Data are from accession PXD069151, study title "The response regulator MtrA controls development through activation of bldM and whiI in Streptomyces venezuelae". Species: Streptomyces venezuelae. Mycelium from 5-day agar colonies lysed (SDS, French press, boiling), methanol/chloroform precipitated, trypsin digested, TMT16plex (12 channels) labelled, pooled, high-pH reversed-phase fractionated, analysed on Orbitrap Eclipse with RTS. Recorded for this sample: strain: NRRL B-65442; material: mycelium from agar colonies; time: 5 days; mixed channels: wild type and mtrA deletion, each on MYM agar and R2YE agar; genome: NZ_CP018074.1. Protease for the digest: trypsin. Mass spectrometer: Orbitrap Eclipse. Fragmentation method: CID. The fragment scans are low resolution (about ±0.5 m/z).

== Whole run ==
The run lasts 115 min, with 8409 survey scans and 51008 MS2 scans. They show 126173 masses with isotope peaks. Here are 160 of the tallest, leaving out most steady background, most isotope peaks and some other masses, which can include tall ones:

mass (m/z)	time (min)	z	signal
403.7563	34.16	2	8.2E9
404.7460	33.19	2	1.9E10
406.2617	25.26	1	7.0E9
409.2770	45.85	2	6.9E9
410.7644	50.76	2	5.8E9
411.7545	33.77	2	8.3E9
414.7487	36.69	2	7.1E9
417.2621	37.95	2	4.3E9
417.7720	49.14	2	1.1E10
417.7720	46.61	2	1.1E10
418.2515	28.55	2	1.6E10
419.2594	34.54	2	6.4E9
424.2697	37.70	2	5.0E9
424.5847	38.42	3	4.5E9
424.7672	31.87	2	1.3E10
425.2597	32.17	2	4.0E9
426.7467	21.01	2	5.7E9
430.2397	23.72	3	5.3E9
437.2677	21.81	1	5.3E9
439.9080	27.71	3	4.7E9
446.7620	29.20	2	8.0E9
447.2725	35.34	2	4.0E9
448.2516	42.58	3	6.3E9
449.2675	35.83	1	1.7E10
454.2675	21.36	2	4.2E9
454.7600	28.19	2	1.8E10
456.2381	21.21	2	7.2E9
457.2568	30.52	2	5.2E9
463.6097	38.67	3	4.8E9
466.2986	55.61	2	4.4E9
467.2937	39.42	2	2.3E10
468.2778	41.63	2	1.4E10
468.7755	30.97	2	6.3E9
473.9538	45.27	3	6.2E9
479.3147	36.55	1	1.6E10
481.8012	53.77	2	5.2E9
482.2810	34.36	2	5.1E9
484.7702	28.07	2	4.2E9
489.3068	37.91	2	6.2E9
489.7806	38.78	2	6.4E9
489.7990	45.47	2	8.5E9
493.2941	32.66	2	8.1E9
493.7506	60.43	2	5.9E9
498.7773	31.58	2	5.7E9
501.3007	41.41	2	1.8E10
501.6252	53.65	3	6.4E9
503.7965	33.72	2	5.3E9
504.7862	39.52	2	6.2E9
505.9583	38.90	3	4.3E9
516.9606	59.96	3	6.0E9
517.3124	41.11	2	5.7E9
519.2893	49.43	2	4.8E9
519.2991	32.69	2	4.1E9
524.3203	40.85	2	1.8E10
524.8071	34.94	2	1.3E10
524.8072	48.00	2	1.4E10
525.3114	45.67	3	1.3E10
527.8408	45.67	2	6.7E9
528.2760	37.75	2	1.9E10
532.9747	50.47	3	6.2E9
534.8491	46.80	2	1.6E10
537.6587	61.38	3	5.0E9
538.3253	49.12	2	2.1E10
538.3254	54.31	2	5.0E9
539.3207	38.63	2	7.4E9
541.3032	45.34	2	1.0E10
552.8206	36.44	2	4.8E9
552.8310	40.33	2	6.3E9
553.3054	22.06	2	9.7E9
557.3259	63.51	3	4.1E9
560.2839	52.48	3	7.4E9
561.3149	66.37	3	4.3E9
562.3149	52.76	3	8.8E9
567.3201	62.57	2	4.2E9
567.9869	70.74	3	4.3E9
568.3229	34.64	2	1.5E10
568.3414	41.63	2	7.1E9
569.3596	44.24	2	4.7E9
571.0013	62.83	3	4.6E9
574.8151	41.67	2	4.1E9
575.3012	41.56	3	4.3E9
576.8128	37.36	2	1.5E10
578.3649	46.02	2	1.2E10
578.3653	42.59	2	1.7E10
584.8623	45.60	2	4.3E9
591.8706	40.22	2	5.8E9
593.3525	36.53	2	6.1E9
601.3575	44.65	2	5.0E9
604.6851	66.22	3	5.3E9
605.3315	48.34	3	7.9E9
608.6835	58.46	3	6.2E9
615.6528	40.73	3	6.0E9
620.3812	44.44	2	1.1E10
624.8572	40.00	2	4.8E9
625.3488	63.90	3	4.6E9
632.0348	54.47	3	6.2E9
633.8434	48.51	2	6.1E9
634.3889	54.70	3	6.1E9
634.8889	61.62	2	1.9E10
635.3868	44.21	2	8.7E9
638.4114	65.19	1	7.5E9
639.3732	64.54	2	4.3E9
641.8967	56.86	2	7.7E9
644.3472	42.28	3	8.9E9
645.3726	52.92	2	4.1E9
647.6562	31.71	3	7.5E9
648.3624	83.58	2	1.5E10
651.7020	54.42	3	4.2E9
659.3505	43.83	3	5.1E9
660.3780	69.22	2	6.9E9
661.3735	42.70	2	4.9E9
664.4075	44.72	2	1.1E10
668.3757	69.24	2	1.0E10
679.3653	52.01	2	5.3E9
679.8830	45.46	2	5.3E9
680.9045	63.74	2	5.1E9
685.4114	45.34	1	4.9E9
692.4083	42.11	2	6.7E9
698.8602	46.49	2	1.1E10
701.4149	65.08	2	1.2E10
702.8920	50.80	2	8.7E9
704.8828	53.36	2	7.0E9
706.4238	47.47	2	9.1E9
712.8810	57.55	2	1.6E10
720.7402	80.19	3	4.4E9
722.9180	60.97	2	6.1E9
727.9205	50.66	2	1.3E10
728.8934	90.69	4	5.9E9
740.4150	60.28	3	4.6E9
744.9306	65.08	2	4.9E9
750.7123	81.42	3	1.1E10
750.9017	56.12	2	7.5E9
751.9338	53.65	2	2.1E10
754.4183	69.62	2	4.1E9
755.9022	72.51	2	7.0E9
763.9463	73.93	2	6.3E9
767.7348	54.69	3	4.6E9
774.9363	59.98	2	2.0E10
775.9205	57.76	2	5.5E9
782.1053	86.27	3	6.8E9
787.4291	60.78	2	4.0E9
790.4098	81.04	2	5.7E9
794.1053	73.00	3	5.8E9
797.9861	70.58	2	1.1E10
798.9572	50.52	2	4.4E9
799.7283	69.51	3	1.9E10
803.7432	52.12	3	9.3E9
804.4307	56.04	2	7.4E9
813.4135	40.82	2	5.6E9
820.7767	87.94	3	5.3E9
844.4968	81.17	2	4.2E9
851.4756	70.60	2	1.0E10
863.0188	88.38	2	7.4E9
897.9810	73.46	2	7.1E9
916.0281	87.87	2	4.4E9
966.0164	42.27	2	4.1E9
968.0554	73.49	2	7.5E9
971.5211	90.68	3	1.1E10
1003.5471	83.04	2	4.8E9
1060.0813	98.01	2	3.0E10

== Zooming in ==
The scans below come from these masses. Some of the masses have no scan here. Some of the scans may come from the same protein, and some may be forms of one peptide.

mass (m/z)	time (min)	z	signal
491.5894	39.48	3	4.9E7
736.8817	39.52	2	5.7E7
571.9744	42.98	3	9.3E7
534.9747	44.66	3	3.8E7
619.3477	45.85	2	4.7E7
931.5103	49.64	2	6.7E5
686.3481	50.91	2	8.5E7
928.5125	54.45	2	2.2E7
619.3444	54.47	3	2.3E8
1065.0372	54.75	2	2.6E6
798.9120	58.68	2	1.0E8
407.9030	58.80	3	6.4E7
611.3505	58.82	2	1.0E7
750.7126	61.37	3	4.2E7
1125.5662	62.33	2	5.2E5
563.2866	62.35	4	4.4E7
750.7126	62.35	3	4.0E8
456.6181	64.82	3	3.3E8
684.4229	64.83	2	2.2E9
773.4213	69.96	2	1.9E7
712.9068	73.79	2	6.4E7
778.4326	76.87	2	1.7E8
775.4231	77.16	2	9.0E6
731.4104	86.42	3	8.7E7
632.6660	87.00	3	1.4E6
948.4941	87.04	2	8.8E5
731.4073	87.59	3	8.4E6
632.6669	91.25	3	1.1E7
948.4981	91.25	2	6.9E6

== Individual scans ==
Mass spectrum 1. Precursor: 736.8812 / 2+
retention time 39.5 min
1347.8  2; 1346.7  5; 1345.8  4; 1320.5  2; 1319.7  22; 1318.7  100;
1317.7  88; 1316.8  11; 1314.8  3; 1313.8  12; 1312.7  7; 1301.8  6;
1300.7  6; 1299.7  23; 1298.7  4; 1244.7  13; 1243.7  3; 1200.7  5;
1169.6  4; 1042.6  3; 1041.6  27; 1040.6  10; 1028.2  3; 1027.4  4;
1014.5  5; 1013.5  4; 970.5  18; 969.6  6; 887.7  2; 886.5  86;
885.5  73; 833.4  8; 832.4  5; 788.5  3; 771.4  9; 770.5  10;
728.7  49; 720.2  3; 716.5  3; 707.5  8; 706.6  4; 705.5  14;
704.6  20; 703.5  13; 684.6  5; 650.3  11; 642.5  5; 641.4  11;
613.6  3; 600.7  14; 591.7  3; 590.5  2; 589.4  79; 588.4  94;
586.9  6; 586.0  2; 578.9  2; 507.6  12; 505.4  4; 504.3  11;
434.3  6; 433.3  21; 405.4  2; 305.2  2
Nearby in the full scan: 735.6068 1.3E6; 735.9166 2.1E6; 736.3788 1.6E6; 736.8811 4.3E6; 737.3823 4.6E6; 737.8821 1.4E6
Candidate: (+304.21)-QAHEDGAWVR (0.99)
Source protein: 1,2-phenylacetyl-CoA epoxidase subunit A (DEJ46_20065, A0A5P2AU30)
Explained peaks: a1 (405.4), b1 (433.3), b1 13C (434.3), b2 (504.3), b2 13C (505.4), b7^2+ (507.6), y5 (588.4), a3 (613.6), b3 (641.4), b3 13C (642.5), y6 (703.5), b4 (770.5), y7 (832.4), b5 (885.5), y8 (969.6), b7 (1013.5), y9 (1040.6), b9 (1298.7)

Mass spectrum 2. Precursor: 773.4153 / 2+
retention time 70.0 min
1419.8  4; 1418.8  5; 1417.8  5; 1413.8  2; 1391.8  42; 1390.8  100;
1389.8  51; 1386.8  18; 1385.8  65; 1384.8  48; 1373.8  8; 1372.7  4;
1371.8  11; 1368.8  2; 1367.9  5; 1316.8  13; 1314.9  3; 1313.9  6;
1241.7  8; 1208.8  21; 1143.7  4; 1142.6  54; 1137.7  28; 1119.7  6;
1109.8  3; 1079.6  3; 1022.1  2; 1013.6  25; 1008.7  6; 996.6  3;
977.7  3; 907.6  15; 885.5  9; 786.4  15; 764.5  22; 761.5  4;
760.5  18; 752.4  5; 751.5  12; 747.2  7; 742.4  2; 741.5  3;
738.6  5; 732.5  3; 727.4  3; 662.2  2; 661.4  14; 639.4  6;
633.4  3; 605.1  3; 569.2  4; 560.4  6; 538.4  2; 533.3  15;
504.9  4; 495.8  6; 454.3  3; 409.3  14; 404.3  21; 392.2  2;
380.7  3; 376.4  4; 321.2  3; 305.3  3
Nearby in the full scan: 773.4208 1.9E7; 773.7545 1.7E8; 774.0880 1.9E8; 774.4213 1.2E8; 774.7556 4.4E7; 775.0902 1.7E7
Candidate: (+304.21)-VEQVFTEAYR (0.99)
Source protein: Chromosome partition protein Smc (smc, A0A5P2CYQ6)
Explained peaks: y2-NH3 (321.2), a1 (376.4), y3-NH3 (392.2), b1 (404.3), y3 (409.3), b2 (533.3), y4 (538.4), a3 (633.4), y5 (639.4), b3 (661.4), a4 (732.5), b4 (760.5), b4 13C (761.5), parent-H2O^2+ (764.5), y6 (786.4), y7 (885.5), b5 (907.6), y8-NH3 (996.6), b6 (1008.7), y8 (1013.6), b7-H2O (1119.7), b7 (1137.7), y9 (1142.6), y9 13C (1143.7), b8 (1208.8), b9 (1371.8), b9 13C (1372.7)

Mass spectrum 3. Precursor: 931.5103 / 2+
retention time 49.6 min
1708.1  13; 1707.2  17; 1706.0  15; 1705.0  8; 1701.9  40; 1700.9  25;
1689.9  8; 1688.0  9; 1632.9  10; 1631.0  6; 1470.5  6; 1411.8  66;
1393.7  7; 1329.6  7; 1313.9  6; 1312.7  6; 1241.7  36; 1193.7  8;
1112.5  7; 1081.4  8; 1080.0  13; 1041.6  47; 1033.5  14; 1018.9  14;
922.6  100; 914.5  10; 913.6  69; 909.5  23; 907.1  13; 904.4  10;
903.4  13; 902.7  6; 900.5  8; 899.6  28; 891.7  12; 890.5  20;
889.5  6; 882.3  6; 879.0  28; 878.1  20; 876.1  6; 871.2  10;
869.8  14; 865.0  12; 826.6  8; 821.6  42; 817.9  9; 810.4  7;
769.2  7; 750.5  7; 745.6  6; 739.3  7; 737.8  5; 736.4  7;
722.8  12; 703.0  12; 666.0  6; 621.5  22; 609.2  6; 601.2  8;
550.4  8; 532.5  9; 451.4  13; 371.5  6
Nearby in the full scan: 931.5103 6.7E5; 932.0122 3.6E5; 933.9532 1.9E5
Candidate: (+304.21)-YGGSSVADAEGIK(+304.21) (0.60) or other (0.40)
Source protein: Aspartokinase (DEJ50_17645, A0A5P2D2I0), if the peptide is right
Explained peaks: y1 (451.4), y3 (621.5), y4 (750.5), y5 (821.6), parent-H2O^2+ (922.6), b8 (1041.6), b9 (1112.5), y9 (1193.7), b10 (1241.7), b12-H2O (1393.7), b12 (1411.8)

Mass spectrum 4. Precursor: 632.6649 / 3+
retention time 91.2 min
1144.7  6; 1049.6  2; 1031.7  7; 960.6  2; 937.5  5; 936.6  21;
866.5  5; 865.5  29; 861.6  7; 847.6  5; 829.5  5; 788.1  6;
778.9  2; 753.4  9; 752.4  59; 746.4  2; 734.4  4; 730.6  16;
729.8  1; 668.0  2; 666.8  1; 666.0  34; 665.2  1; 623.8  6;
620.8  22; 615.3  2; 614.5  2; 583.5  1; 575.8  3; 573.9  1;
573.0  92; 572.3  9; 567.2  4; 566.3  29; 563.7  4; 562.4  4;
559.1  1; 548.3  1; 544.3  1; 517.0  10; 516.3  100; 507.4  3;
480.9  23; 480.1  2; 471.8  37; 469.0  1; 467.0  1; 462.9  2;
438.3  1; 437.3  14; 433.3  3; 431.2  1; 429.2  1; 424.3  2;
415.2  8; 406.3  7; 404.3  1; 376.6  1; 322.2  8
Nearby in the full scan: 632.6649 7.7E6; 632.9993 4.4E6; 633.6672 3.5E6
Candidate: (+304.21)-ADAPSTLAIWEDFR (0.99)
Source protein: Thioredoxin-like fold domain-containing protein (DEJ46_29680, A0A5P2B4F3)
Explained peaks: y2 (322.2), y6^2+ (433.3), y3 (437.3), y3 13C (438.3), b7-H2O^2+ (471.8), b7^2+ (480.9), b8-H2O^2+ (507.4), b8^2+ (516.3), b3 (562.4), y4 (566.3), y4 13C (567.2), b9^2+ (573.0), y9^2+ (575.8), b10^2+ (666.0), y11^2+ (668.0), b11^2+ (730.6), y5-H2O (734.4), y5 (752.4), y5 13C (753.4), b12^2+ (788.1), b6-H2O (829.5), b6 (847.6), b13^2+ (861.6), y6 (865.5), y6 13C (866.5), y7 (936.6), y7 13C (937.5), b7 (960.6), b8 (1031.7), y8 (1049.6), b9 (1144.7)

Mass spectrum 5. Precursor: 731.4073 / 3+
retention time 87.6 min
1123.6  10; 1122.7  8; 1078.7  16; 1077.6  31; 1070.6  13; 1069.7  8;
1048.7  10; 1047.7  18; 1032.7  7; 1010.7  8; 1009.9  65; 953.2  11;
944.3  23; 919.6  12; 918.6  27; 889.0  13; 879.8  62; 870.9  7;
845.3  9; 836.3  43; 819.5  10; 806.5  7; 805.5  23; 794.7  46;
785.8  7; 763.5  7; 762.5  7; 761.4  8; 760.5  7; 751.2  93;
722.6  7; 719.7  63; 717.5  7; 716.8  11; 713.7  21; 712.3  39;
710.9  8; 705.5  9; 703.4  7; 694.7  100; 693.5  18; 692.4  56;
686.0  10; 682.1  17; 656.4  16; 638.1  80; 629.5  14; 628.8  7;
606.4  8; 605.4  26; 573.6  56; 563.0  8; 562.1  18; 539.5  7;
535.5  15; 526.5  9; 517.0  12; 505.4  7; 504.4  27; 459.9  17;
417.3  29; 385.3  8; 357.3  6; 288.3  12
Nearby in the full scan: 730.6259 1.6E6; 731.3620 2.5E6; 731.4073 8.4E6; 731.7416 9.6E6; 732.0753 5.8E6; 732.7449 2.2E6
Candidate: (+304.21)-ALSDAGVNIELISTSEIR (0.99)
Source protein: Aspartokinase (DEJ50_17645, A0A5P2D2I0)
Explained peaks: y2 (288.3), y3 (417.3), y8^2+ or b7^2+ (459.9), y4 (504.4), y4 13C (505.4), b8^2+ (517.0), b9^2+ (573.6), y5 (605.4), y5 13C (606.4), y11^2+ or b10^2+ (638.1), y6 (692.4), y6 13C (693.5), b11^2+ (694.7), b12^2+ (751.2), b13^2+ (794.7), y7 (805.5), y7 13C (806.5), b6 (819.5), b14-H2O^2+ (836.3), b14^2+ (845.3), b15-H2O^2+ (879.8), y8 or b7 (918.6), b16-H2O^2+ (944.3), b16^2+ (953.2), b17^2+ (1009.9), b8 (1032.7), y9 (1047.7), y9 13C (1048.7)

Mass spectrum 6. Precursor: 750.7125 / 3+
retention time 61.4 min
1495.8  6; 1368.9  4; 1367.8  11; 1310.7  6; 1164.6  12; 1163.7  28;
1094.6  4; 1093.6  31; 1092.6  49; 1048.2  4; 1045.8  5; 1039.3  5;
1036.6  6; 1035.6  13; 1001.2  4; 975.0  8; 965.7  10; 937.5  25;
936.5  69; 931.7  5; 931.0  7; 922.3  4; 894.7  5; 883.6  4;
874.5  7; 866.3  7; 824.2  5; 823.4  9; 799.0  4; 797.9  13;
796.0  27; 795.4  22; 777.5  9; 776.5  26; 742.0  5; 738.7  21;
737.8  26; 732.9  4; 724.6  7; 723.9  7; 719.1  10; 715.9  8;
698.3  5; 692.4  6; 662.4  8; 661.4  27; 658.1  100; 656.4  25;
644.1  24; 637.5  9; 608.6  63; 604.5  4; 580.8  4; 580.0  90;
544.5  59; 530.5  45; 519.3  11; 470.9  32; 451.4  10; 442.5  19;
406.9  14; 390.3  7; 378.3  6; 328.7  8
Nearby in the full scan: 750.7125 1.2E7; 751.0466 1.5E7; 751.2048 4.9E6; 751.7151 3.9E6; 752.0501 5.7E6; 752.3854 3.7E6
Candidate: (+304.21)-VDHVGAGFAGVC(+57.02)DGTLSAGR (0.99)
Source protein: Transferase (DEJ46_21635, A0A5P2ASW5)
Explained peaks: b3^2+ (328.7), b4^2+ (378.3), y4 (390.3), b5^2+ (406.9), b6^2+ (442.5), b7^2+ (470.9), b2 (519.3), b8^2+ (544.5), b9^2+ (580.0), y6 (604.5), b10^2+ (608.6), b3 (656.4), b11^2+ (658.1), y7 (661.4), y7 13C (662.4), b12^2+ (737.8), y8 (776.5), y8 13C (777.5), b13^2+ (795.4), y17^2+ (797.9), b15^2+ (874.5), b6 (883.6), b16^2+ (931.0), y9 (936.5), y9 13C (937.5), b17-H2O^2+ (965.7), b18-H2O^2+ (1001.2), y10 (1035.6), y10 13C (1036.6), y11 (1092.6), y11 13C (1093.6), y12 (1163.7), y12 13C (1164.6), y13 (1310.7), y14 (1367.8), y14 13C (1368.9), y16 (1495.8)

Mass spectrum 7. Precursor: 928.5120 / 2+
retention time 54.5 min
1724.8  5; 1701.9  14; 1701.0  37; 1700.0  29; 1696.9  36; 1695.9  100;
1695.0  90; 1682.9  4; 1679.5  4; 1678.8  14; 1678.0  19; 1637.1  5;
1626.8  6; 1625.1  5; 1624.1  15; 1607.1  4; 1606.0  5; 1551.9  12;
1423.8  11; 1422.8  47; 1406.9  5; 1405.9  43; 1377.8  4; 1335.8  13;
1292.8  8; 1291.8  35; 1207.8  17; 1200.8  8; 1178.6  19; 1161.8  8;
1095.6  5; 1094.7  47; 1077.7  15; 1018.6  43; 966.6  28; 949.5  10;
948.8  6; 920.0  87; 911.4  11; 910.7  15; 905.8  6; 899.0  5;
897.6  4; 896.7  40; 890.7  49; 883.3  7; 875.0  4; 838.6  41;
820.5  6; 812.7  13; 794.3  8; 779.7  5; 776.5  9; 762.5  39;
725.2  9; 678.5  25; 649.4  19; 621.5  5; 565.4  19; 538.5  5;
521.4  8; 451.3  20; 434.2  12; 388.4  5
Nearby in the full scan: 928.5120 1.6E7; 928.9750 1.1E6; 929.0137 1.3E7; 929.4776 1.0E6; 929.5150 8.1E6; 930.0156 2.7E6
Candidate: (+304.21)-ESQIQQC(+57.02)LNK(+304.21) (0.99)
Source protein: DUF2771 domain-containing protein (DEJ46_17260, A0A5P2AWT7)
Explained peaks: b1 (434.2), y1 (451.3), b2 (521.4), y2 (565.4), a3 (621.5), b3 (649.4), y3 (678.5), b4 (762.5), y4-H2O (820.5), y4 (838.6), b5 (890.7), parent-H2O^2+ (920.0), y5-NH3 (949.5), y5 (966.6), b6 (1018.6), y6-NH3 (1077.7), y6 (1094.7), y6 13C (1095.6), b7-NH3 (1161.8), b7 (1178.6), y7 (1207.8), b8 (1291.8), b8 13C (1292.8), y8 (1335.8), a9 (1377.8), b9 (1405.9), b9 13C (1406.9), y9 (1422.8), y9 13C (1423.8)

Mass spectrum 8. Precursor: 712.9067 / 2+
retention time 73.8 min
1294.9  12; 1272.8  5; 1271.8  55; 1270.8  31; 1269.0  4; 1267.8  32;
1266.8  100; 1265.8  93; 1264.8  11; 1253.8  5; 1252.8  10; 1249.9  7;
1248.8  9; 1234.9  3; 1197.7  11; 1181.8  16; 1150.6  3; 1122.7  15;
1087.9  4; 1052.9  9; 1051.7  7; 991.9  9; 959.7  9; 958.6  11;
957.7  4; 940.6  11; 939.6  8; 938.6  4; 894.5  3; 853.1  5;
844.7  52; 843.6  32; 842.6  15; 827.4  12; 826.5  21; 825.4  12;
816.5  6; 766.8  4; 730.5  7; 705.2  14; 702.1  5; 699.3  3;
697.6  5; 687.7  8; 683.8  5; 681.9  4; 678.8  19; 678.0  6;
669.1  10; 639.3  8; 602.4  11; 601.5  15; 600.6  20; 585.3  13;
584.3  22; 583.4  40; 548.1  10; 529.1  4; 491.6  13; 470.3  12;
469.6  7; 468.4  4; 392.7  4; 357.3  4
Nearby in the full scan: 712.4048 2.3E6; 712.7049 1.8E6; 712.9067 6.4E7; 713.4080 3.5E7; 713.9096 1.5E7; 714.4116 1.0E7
Candidate: (+304.21)-YDIELLQAR (0.90)
Source protein: Cro/Cl family transcriptional regulator (DEJ51_31765, A0A5P2DSV7)
Explained peaks: y3-NH3 (357.3), b1 (468.4), y4-NH3 or y8-H2O^2+ (470.3), b2 (583.4), y5 (600.6), b4 (825.4), y7 (842.6), b5 (938.6), y8-H2O (939.6), y8-NH3 (940.6), y8 (957.7), b6 (1051.7)

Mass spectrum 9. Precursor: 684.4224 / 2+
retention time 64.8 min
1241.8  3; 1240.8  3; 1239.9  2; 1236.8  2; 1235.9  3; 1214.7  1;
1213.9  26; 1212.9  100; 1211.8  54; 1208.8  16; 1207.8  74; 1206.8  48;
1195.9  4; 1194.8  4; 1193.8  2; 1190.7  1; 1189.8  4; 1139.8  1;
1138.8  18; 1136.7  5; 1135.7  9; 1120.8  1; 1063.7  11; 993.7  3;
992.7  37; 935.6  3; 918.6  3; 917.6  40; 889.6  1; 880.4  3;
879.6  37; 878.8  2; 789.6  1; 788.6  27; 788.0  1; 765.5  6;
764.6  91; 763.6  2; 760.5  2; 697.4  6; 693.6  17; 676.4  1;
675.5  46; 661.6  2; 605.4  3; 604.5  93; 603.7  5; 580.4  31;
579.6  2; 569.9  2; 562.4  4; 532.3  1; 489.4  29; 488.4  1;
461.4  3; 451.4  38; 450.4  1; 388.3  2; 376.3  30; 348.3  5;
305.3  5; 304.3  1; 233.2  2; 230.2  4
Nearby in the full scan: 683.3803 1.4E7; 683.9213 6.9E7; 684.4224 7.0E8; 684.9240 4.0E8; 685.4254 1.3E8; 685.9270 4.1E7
Candidate: (+304.21)-AIDALEK(+304.21) (0.85) or (+304.21)-ALDALEK(+304.21) (0.15)
Source protein: Aspartokinase (DEJ50_17645, A0A5P2D2I0)
Explained peaks under the best match: a1 (348.3), b1 (376.3), y1 (451.4), a2 (461.4), b2 (489.4), y2-H2O (562.4), y2 (580.4), b3 (604.5), b3 13C (605.4), y3 (693.6), y4 (764.6), y4 13C (765.5), b5 (788.6), b5 13C (789.6), y5 (879.6), y5 13C (880.4), b6 (917.6), b6 13C (918.6), y6 (992.7), y6 13C (993.7)

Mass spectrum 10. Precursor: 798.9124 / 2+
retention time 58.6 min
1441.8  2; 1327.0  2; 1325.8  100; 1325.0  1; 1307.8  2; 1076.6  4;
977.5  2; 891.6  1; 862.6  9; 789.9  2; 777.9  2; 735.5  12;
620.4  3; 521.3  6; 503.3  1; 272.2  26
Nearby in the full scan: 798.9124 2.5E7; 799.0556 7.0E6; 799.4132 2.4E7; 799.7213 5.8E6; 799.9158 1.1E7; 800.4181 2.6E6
Candidate: (+304.21)-TDVDGVFTADPR (0.90)
Source protein: Aspartokinase (DEJ50_17645, A0A5P2D2I0)
Explained peaks: y2 (272.2), b2-H2O (503.3), b2 (521.3), b3 (620.4), b4 (735.5), y8 (862.6), b6 (891.6), y9 (977.5), y10 (1076.6), b10-H2O (1307.8), b10 (1325.8), b10 13C (1327.0)

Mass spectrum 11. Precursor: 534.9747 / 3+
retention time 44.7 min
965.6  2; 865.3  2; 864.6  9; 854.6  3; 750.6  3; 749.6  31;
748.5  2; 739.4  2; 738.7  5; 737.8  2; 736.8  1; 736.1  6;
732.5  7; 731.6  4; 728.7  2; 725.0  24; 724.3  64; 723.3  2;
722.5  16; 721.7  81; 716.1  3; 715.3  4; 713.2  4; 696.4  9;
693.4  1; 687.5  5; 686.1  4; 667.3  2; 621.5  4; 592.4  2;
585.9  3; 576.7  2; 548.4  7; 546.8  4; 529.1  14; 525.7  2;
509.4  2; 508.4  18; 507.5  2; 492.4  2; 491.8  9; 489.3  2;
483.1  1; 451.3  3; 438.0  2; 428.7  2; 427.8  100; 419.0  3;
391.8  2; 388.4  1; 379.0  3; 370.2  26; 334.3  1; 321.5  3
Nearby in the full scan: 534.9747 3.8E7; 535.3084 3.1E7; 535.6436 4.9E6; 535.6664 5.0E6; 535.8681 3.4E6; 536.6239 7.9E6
Candidate: (+304.21)-RYDDQIGK(+304.21) (0.99)
Source protein: Aspartokinase (DEJ50_17645, A0A5P2D2I0)
Explained peaks: b3^2+ (370.2), b4^2+ (427.8), y1 (451.3), b5^2+ (491.8), y2 (508.4), y2 13C (509.4), parent-H2O^3+ (529.1), b6^2+ (548.4), y3 (621.5), y4-NH3 (732.5), y4 (749.6), y4 13C (750.6), b4 (854.6), y5 (864.6)

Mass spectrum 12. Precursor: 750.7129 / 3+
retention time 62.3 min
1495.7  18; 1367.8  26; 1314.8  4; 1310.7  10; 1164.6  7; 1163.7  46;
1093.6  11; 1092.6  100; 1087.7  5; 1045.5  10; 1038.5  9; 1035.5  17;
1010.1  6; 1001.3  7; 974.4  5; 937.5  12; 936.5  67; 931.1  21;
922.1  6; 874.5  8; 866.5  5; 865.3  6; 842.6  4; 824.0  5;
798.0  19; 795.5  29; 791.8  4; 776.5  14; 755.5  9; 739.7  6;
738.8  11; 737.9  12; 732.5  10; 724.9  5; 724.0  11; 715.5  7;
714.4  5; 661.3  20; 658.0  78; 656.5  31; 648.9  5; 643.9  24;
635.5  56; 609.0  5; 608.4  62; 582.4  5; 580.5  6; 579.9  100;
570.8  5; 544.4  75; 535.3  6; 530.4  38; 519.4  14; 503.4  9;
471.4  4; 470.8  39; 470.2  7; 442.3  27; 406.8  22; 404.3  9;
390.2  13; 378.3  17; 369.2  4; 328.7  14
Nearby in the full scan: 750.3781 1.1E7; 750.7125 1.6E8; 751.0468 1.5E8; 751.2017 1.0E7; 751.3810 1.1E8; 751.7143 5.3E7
The same precursor as scan 6. Shared peaks include scan 6's y9, y10, y11, y12, y13, y14, y16 and y17^2+.
Candidate: (+304.21)-VDHVGAGFAGVC(+57.02)DGTLSAGR (0.99)
Source protein: Transferase (DEJ46_21635, A0A5P2ASW5)
Explained peaks: b3^2+ (328.7), b4^2+ (378.3), y4 (390.2), b1 (404.3), b5^2+ (406.8), b6^2+ (442.3), b7^2+ (470.8), y5 (503.4), b2 (519.4), b8^2+ (544.4), b9^2+ (579.9), y12^2+ (582.4), b10^2+ (608.4), b11-H2O^2+ (648.9), b11^2+ (658.0), y7 (661.3), b12^2+ (737.9), b4 (755.5), y8 (776.5), b13^2+ (795.5), y17^2+ (798.0), b14^2+ (824.0), b15^2+ (874.5), b16-H2O^2+ (922.1), b16^2+ (931.1), y9 (936.5), y9 13C (937.5), b17^2+ (974.4), b18-H2O^2+ (1001.3), b18^2+ (1010.1), y10 (1035.5), b19^2+ (1038.5), b8 (1087.7), y11 (1092.6), y11 13C (1093.6), y12 (1163.7), y12 13C (1164.6), y13 (1310.7), b11 (1314.8), y14 (1367.8), y16 (1495.7)

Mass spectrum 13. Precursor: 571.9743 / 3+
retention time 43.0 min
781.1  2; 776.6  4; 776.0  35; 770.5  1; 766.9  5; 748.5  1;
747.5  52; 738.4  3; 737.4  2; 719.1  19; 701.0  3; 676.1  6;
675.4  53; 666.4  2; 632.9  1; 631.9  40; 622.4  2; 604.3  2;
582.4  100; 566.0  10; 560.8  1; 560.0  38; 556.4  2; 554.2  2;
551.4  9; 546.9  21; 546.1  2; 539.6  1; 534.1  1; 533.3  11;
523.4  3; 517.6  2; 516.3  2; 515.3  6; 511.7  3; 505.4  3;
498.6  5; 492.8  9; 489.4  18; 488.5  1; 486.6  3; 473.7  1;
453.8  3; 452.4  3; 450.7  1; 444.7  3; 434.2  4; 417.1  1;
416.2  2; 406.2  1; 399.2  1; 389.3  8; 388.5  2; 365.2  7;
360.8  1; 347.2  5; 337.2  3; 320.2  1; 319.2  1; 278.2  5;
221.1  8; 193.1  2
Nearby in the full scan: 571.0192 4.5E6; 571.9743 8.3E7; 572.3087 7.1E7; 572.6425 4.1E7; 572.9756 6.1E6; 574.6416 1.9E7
Candidate: YGGSSVADAEGIK(+304.21)R (0.99)
Source protein: Aspartokinase (DEJ50_17645, A0A5P2D2I0)
Explained peaks: a2 (193.1), b2 (221.1), b3 (278.2), b4-H2O (347.2), b4 (365.2), b5-H2O (434.2), b5 (452.4), y12-H2O^3+ (492.8), b6-H2O (533.3), b6-H2O 13C (534.1), y7^2+ (546.9), b6 (551.4), parent-H2O^3+ (566.0), y8^2+ (582.4), b7 (622.4), y9^2+ (631.9), y10^2+ (675.4), y11^2+ (719.1), b8 (737.4), y12^2+ (747.5), y13^2+ (776.0)

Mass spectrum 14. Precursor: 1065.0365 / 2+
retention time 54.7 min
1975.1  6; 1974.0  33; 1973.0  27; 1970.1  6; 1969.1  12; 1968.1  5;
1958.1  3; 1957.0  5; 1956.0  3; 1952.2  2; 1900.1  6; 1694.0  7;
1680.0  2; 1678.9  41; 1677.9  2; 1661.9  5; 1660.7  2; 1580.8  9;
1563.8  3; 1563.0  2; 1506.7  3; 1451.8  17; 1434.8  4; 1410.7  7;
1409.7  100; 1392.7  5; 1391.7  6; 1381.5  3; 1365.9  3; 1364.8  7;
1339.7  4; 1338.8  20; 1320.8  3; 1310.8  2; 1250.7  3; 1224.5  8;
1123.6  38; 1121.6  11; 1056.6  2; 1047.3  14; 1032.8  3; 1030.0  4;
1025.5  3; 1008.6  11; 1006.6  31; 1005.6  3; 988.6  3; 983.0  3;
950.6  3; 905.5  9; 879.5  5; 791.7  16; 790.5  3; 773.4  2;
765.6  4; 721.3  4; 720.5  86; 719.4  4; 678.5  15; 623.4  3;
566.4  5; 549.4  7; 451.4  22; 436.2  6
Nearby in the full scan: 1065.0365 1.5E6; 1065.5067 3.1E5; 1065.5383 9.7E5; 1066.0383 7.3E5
Candidate: (+304.21)-MLESNEDTNAPGDK(+304.21) (0.99)
Source protein: Ribonuclease E (DEJ46_26520, A0A5P2AW15)
Explained peaks: b1 (436.2), y1 (451.4), y2 (566.4), y3 (623.4), b3 (678.5), y4 (720.5), y4 13C (721.3), b4 (765.6), y5 (791.7), b5 (879.5), y6 (905.5), y7-H2O (988.6), y7 (1006.6), b6 (1008.6), y8 (1121.6), b7 (1123.6), b8 (1224.5), y9 (1250.7), b9-H2O (1320.8), b9 (1338.8), b9 13C (1339.7), y10 (1364.8), y10 13C (1365.9), b10-H2O (1391.7), b10 (1409.7), b10 13C (1410.7), y11-NH3 (1434.8), y11 (1451.8), b11 (1506.7), y12 (1580.8), b13-H2O (1660.7), b13-NH3 (1661.9), b13 (1678.9), b13 13C (1680.0), y13 (1694.0)

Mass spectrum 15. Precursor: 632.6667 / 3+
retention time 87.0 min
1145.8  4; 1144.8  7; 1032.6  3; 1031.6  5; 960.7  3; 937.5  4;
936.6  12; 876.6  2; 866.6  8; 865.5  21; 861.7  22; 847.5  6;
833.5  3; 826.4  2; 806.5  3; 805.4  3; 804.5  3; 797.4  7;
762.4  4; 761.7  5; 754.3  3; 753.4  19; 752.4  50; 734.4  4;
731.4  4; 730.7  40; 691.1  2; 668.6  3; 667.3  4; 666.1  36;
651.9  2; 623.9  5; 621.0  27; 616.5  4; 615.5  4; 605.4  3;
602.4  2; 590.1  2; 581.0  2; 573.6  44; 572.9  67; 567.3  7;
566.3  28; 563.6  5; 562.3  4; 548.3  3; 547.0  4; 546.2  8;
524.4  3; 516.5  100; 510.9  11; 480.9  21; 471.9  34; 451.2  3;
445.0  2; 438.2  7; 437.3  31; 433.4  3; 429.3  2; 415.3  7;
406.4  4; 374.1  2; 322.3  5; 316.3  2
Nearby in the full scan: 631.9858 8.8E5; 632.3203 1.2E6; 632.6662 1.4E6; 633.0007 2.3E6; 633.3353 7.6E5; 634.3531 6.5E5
The same precursor as scan 4, but 4 min earlier. Recurring here: that scan's b11^2+, b13^2+, y2, y3, y4, y5, y6 and y7.
Candidate: (+304.21)-ADAPSTLAIWEDFR (0.99)
Source protein: Thioredoxin-like fold domain-containing protein (DEJ46_29680, A0A5P2B4F3)
Explained peaks: y2 (322.3), y3 (437.3), y3 13C (438.2), b7-H2O^2+ (471.9), b7^2+ (480.9), b8^2+ (516.5), y4-H2O (548.3), b3 (562.3), y4 (566.3), y4 13C (567.3), b9^2+ (572.9), b10^2+ (666.1), b11^2+ (730.7), y5-H2O (734.4), y5 (752.4), y5 13C (753.4), b13^2+ (861.7), y6 (865.5), y6 13C (866.6), y7 (936.6), y7 13C (937.5), b7 (960.7), b8 (1031.6), b9 (1144.8), b9 13C (1145.8)

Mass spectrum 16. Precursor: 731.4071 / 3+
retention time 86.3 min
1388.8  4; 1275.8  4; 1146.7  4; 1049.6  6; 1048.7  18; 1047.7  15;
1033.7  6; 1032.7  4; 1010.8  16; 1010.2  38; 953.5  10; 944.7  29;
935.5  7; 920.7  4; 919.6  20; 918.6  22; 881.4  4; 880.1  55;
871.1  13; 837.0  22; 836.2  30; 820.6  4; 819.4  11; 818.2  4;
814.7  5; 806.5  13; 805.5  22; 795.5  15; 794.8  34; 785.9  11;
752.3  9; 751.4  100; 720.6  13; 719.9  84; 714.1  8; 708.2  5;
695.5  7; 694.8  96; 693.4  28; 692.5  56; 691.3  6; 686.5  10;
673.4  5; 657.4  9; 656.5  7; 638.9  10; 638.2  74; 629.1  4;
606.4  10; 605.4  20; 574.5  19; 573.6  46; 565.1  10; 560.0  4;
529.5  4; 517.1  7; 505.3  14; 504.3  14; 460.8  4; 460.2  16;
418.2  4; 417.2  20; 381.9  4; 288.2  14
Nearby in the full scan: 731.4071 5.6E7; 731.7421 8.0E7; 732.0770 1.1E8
Same precursor as scan 5. Shared peaks include scan 5's b16^2+, y2, y3, y4, y5, y6, y7 and y9.
Candidate: (+304.21)-ALSDAGVNIELISTSEIR (0.99)
Source protein: Aspartokinase (DEJ50_17645, A0A5P2D2I0)
Explained peaks: y2 (288.2), y3 (417.2), y3 13C (418.2), y4 (504.3), b9^2+ (573.6), y5 (605.4), y5 13C (606.4), y11^2+ or b10^2+ (638.2), b4-H2O (673.4), y6 (692.5), y6 13C (693.4), b11^2+ (694.8), y14^2+ (751.4), b13^2+ (794.8), y7 (805.5), y7 13C (806.5), b6 (819.4), b6 13C (820.6), b14-H2O^2+ (836.2), y8 or b7 (918.6), b16^2+ (953.5), b8 (1032.7), y9 (1047.7)

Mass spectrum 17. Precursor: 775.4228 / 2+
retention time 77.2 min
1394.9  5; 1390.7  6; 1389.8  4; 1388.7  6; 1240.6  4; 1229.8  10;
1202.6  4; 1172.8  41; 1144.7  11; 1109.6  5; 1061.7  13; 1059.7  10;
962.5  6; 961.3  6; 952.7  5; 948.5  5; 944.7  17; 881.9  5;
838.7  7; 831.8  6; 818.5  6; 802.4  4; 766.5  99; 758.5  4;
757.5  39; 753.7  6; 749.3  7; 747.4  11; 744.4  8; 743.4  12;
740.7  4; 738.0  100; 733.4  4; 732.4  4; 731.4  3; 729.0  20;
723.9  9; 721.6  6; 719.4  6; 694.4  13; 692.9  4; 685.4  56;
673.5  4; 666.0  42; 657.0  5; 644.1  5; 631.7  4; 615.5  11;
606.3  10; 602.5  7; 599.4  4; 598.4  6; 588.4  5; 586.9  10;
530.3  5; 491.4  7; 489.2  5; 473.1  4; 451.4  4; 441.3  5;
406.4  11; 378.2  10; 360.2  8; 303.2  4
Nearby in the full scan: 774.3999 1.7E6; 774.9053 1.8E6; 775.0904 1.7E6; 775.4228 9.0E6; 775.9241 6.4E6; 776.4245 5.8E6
Candidate: (+304.21)-TPVASALDLGTGSG (0.99)
Source protein: Transferase (DEJ46_21635, A0A5P2ASW5)
Explained peaks: y4-H2O (303.2), y5-H2O (360.2), y5 (378.2), b1 (406.4), y6 (491.4), y7-H2O (588.4), b3 (602.5), y7 (606.3), b4 (673.5), y8 (719.4), parent-H2O^2+ (766.5), b7 (944.7), y11 (948.5), b8 (1059.7), y13 (1144.7), b9 (1172.8), b10 (1229.8)

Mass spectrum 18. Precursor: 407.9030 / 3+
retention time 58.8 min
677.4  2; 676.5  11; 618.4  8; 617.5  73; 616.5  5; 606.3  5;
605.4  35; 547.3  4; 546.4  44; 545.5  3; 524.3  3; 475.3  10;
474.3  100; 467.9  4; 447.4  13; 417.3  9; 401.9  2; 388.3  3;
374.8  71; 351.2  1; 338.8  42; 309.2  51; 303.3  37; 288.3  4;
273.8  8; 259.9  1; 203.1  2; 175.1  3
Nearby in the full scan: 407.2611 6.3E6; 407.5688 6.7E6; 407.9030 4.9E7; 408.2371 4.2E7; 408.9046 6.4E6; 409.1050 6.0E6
Candidate: (+304.21)-AAVAMGELR (0.99)
Source protein: PAS sensor protein (DEJ47_25045, A0A5P2BFH7)
Explained peaks: y1 (175.1), b3^2+ (273.8), y2 (288.3), y5^2+ (303.3), b4^2+ (309.2), y6^2+ (338.8), b5^2+ (374.8), y7^2+ (388.3), y3 (417.3), b2 (447.4), b7^2+ (467.9), y4 (474.3), y4 13C (475.3), b8^2+ (524.3), b3 (546.4), b3 13C (547.3), y5 (605.4), y5 13C (606.3), b4 (617.5), b4 13C (618.4), y6 (676.5), y6 13C (677.4)

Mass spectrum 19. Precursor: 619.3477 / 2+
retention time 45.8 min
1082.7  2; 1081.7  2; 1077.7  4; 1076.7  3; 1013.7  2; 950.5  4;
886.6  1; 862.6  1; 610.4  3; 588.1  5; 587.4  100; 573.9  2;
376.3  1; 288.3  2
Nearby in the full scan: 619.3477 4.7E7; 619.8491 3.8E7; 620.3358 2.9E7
Candidate: (+304.21)-AAVAM(+15.99)GELR (0.90)
Source protein: PAS sensor protein (DEJ47_25045, A0A5P2BFH7)
Explained peaks: y2 (288.3), b1 (376.3), parent-H2O^2+ (610.4), b7 (950.5)

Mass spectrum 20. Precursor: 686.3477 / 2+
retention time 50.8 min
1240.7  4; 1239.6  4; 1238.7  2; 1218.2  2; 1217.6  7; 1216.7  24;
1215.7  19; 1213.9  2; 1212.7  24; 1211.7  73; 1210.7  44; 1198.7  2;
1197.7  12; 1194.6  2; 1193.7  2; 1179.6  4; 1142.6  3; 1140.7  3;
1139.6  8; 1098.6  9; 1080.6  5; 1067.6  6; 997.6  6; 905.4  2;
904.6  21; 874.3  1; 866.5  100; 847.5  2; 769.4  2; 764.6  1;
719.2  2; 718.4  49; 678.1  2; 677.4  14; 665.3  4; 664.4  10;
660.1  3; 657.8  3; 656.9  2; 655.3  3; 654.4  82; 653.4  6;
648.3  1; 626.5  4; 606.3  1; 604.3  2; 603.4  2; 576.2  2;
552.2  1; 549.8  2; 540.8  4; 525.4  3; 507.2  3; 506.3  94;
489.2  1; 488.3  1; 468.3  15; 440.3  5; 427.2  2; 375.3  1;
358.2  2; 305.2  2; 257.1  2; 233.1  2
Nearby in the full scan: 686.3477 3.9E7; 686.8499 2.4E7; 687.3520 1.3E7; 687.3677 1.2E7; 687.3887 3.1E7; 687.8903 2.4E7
Candidate: (+304.21)-YGEPDMTVR (0.99)
Source protein: Ribonuclease E (DEJ46_26520, A0A5P2AW15)
Explained peaks: y2-NH3 (257.1), y3 (375.3), a1 (440.3), b1 (468.3), y4 (506.3), y4 13C (507.2), b2 (525.4), a3 (626.5), b3 (654.4), b3 13C (655.3), parent-H2O^2+ (677.4), y6 (718.4), b5 (866.5), y8 (904.6), y8 13C (905.4), b6 (997.6), b7-H2O (1080.6), b7 (1098.6), b8-H2O (1179.6), b8 (1197.7), b8 13C (1198.7)

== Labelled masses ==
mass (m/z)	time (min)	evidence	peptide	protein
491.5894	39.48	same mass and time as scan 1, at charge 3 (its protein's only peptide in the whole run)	(+304.21)-QAHEDGAWVR	1,2-phenylacetyl-CoA epoxidase subunit A (A0A5P2AU30) (rests on one peptide)
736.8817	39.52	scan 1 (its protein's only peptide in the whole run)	(+304.21)-QAHEDGAWVR	1,2-phenylacetyl-CoA epoxidase subunit A (A0A5P2AU30) (rests on one peptide)
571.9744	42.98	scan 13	YGGSSVADAEGIK(+304.21)R	Aspartokinase (A0A5P2D2I0)
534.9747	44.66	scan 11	(+304.21)-RYDDQIGK(+304.21)	Aspartokinase (A0A5P2D2I0)
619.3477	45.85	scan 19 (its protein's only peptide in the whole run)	(+304.21)-AAVAM(+15.99)GELR	PAS sensor protein (A0A5P2BFH7) (rests on one peptide)
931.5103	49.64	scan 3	(+304.21)-YGGSSVADAEGIK(+304.21) (uncertain)	Aspartokinase (A0A5P2D2I0), if the peptide is right
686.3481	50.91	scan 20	(+304.21)-YGEPDMTVR	Ribonuclease E (A0A5P2AW15)
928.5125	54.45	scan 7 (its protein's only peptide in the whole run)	(+304.21)-ESQIQQC(+57.02)LNK(+304.21)	DUF2771 domain-containing protein (A0A5P2AWT7) (rests on one peptide)
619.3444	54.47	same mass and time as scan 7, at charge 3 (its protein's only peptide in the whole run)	(+304.21)-ESQIQQC(+57.02)LNK(+304.21)	DUF2771 domain-containing protein (A0A5P2AWT7) (rests on one peptide)
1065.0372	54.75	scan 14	(+304.21)-MLESNEDTNAPGDK(+304.21)	Ribonuclease E (A0A5P2AW15)
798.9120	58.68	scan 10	(+304.21)-TDVDGVFTADPR	Aspartokinase (A0A5P2D2I0)
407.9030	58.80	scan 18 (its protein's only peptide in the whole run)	(+304.21)-AAVAMGELR	PAS sensor protein (A0A5P2BFH7) (rests on one peptide)
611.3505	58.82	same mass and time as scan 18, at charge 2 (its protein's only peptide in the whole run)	(+304.21)-AAVAMGELR	PAS sensor protein (A0A5P2BFH7) (rests on one peptide)
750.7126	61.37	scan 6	(+304.21)-VDHVGAGFAGVC(+57.02)DGTLSAGR	Transferase (A0A5P2ASW5)
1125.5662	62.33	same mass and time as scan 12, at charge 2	(+304.21)-VDHVGAGFAGVC(+57.02)DGTLSAGR	Transferase (A0A5P2ASW5)
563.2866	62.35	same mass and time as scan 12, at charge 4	(+304.21)-VDHVGAGFAGVC(+57.02)DGTLSAGR	Transferase (A0A5P2ASW5)
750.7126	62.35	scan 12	(+304.21)-VDHVGAGFAGVC(+57.02)DGTLSAGR	Transferase (A0A5P2ASW5)
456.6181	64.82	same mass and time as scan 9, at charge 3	(+304.21)-AIDALEK(+304.21)	Aspartokinase (A0A5P2D2I0)
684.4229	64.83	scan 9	(+304.21)-AIDALEK(+304.21)	Aspartokinase (A0A5P2D2I0)
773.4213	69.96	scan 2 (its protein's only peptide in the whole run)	(+304.21)-VEQVFTEAYR	smc (rests on one peptide)
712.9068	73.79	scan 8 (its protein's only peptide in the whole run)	(+304.21)-YDIELLQAR	Cro/Cl family transcriptional regulator (A0A5P2DSV7) (rests on one peptide)
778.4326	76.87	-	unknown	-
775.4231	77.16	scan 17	(+304.21)-TPVASALDLGTGSG	Transferase (A0A5P2ASW5)
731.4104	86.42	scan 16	(+304.21)-ALSDAGVNIELISTSEIR	Aspartokinase (A0A5P2D2I0)
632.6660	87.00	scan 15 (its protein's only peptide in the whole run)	(+304.21)-ADAPSTLAIWEDFR	Thioredoxin-like fold domain-containing protein (A0A5P2B4F3) (rests on one peptide)
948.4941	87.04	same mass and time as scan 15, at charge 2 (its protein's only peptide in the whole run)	(+304.21)-ADAPSTLAIWEDFR	Thioredoxin-like fold domain-containing protein (A0A5P2B4F3) (rests on one peptide)
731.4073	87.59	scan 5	(+304.21)-ALSDAGVNIELISTSEIR	Aspartokinase (A0A5P2D2I0)
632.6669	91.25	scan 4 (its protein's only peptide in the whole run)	(+304.21)-ADAPSTLAIWEDFR	Thioredoxin-like fold domain-containing protein (A0A5P2B4F3) (rests on one peptide)
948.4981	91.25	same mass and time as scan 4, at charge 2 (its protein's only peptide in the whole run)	(+304.21)-ADAPSTLAIWEDFR	Thioredoxin-like fold domain-containing protein (A0A5P2B4F3) (rests on one peptide)

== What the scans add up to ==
- Scans 5, 9, 10, 11, 13 and 16: 5 peptides of Aspartokinase (DEJ50_17645, A0A5P2D2I0). These scans cover residues 8-21, 174-185, 326-332, 343-350 and 371-388 of its 426 residues. Scan 3 may belong here too.
- Scans 6, 12 and 17: 2 peptides of Transferase (DEJ46_21635, A0A5P2ASW5). These scans cover residues 168-181 and 458-477 of its 526 residues.
- Scans 14 and 20: 2 peptides of Ribonuclease E (DEJ46_26520, A0A5P2AW15). These scans cover residues 1-14 and 766-774 of its 1289 residues.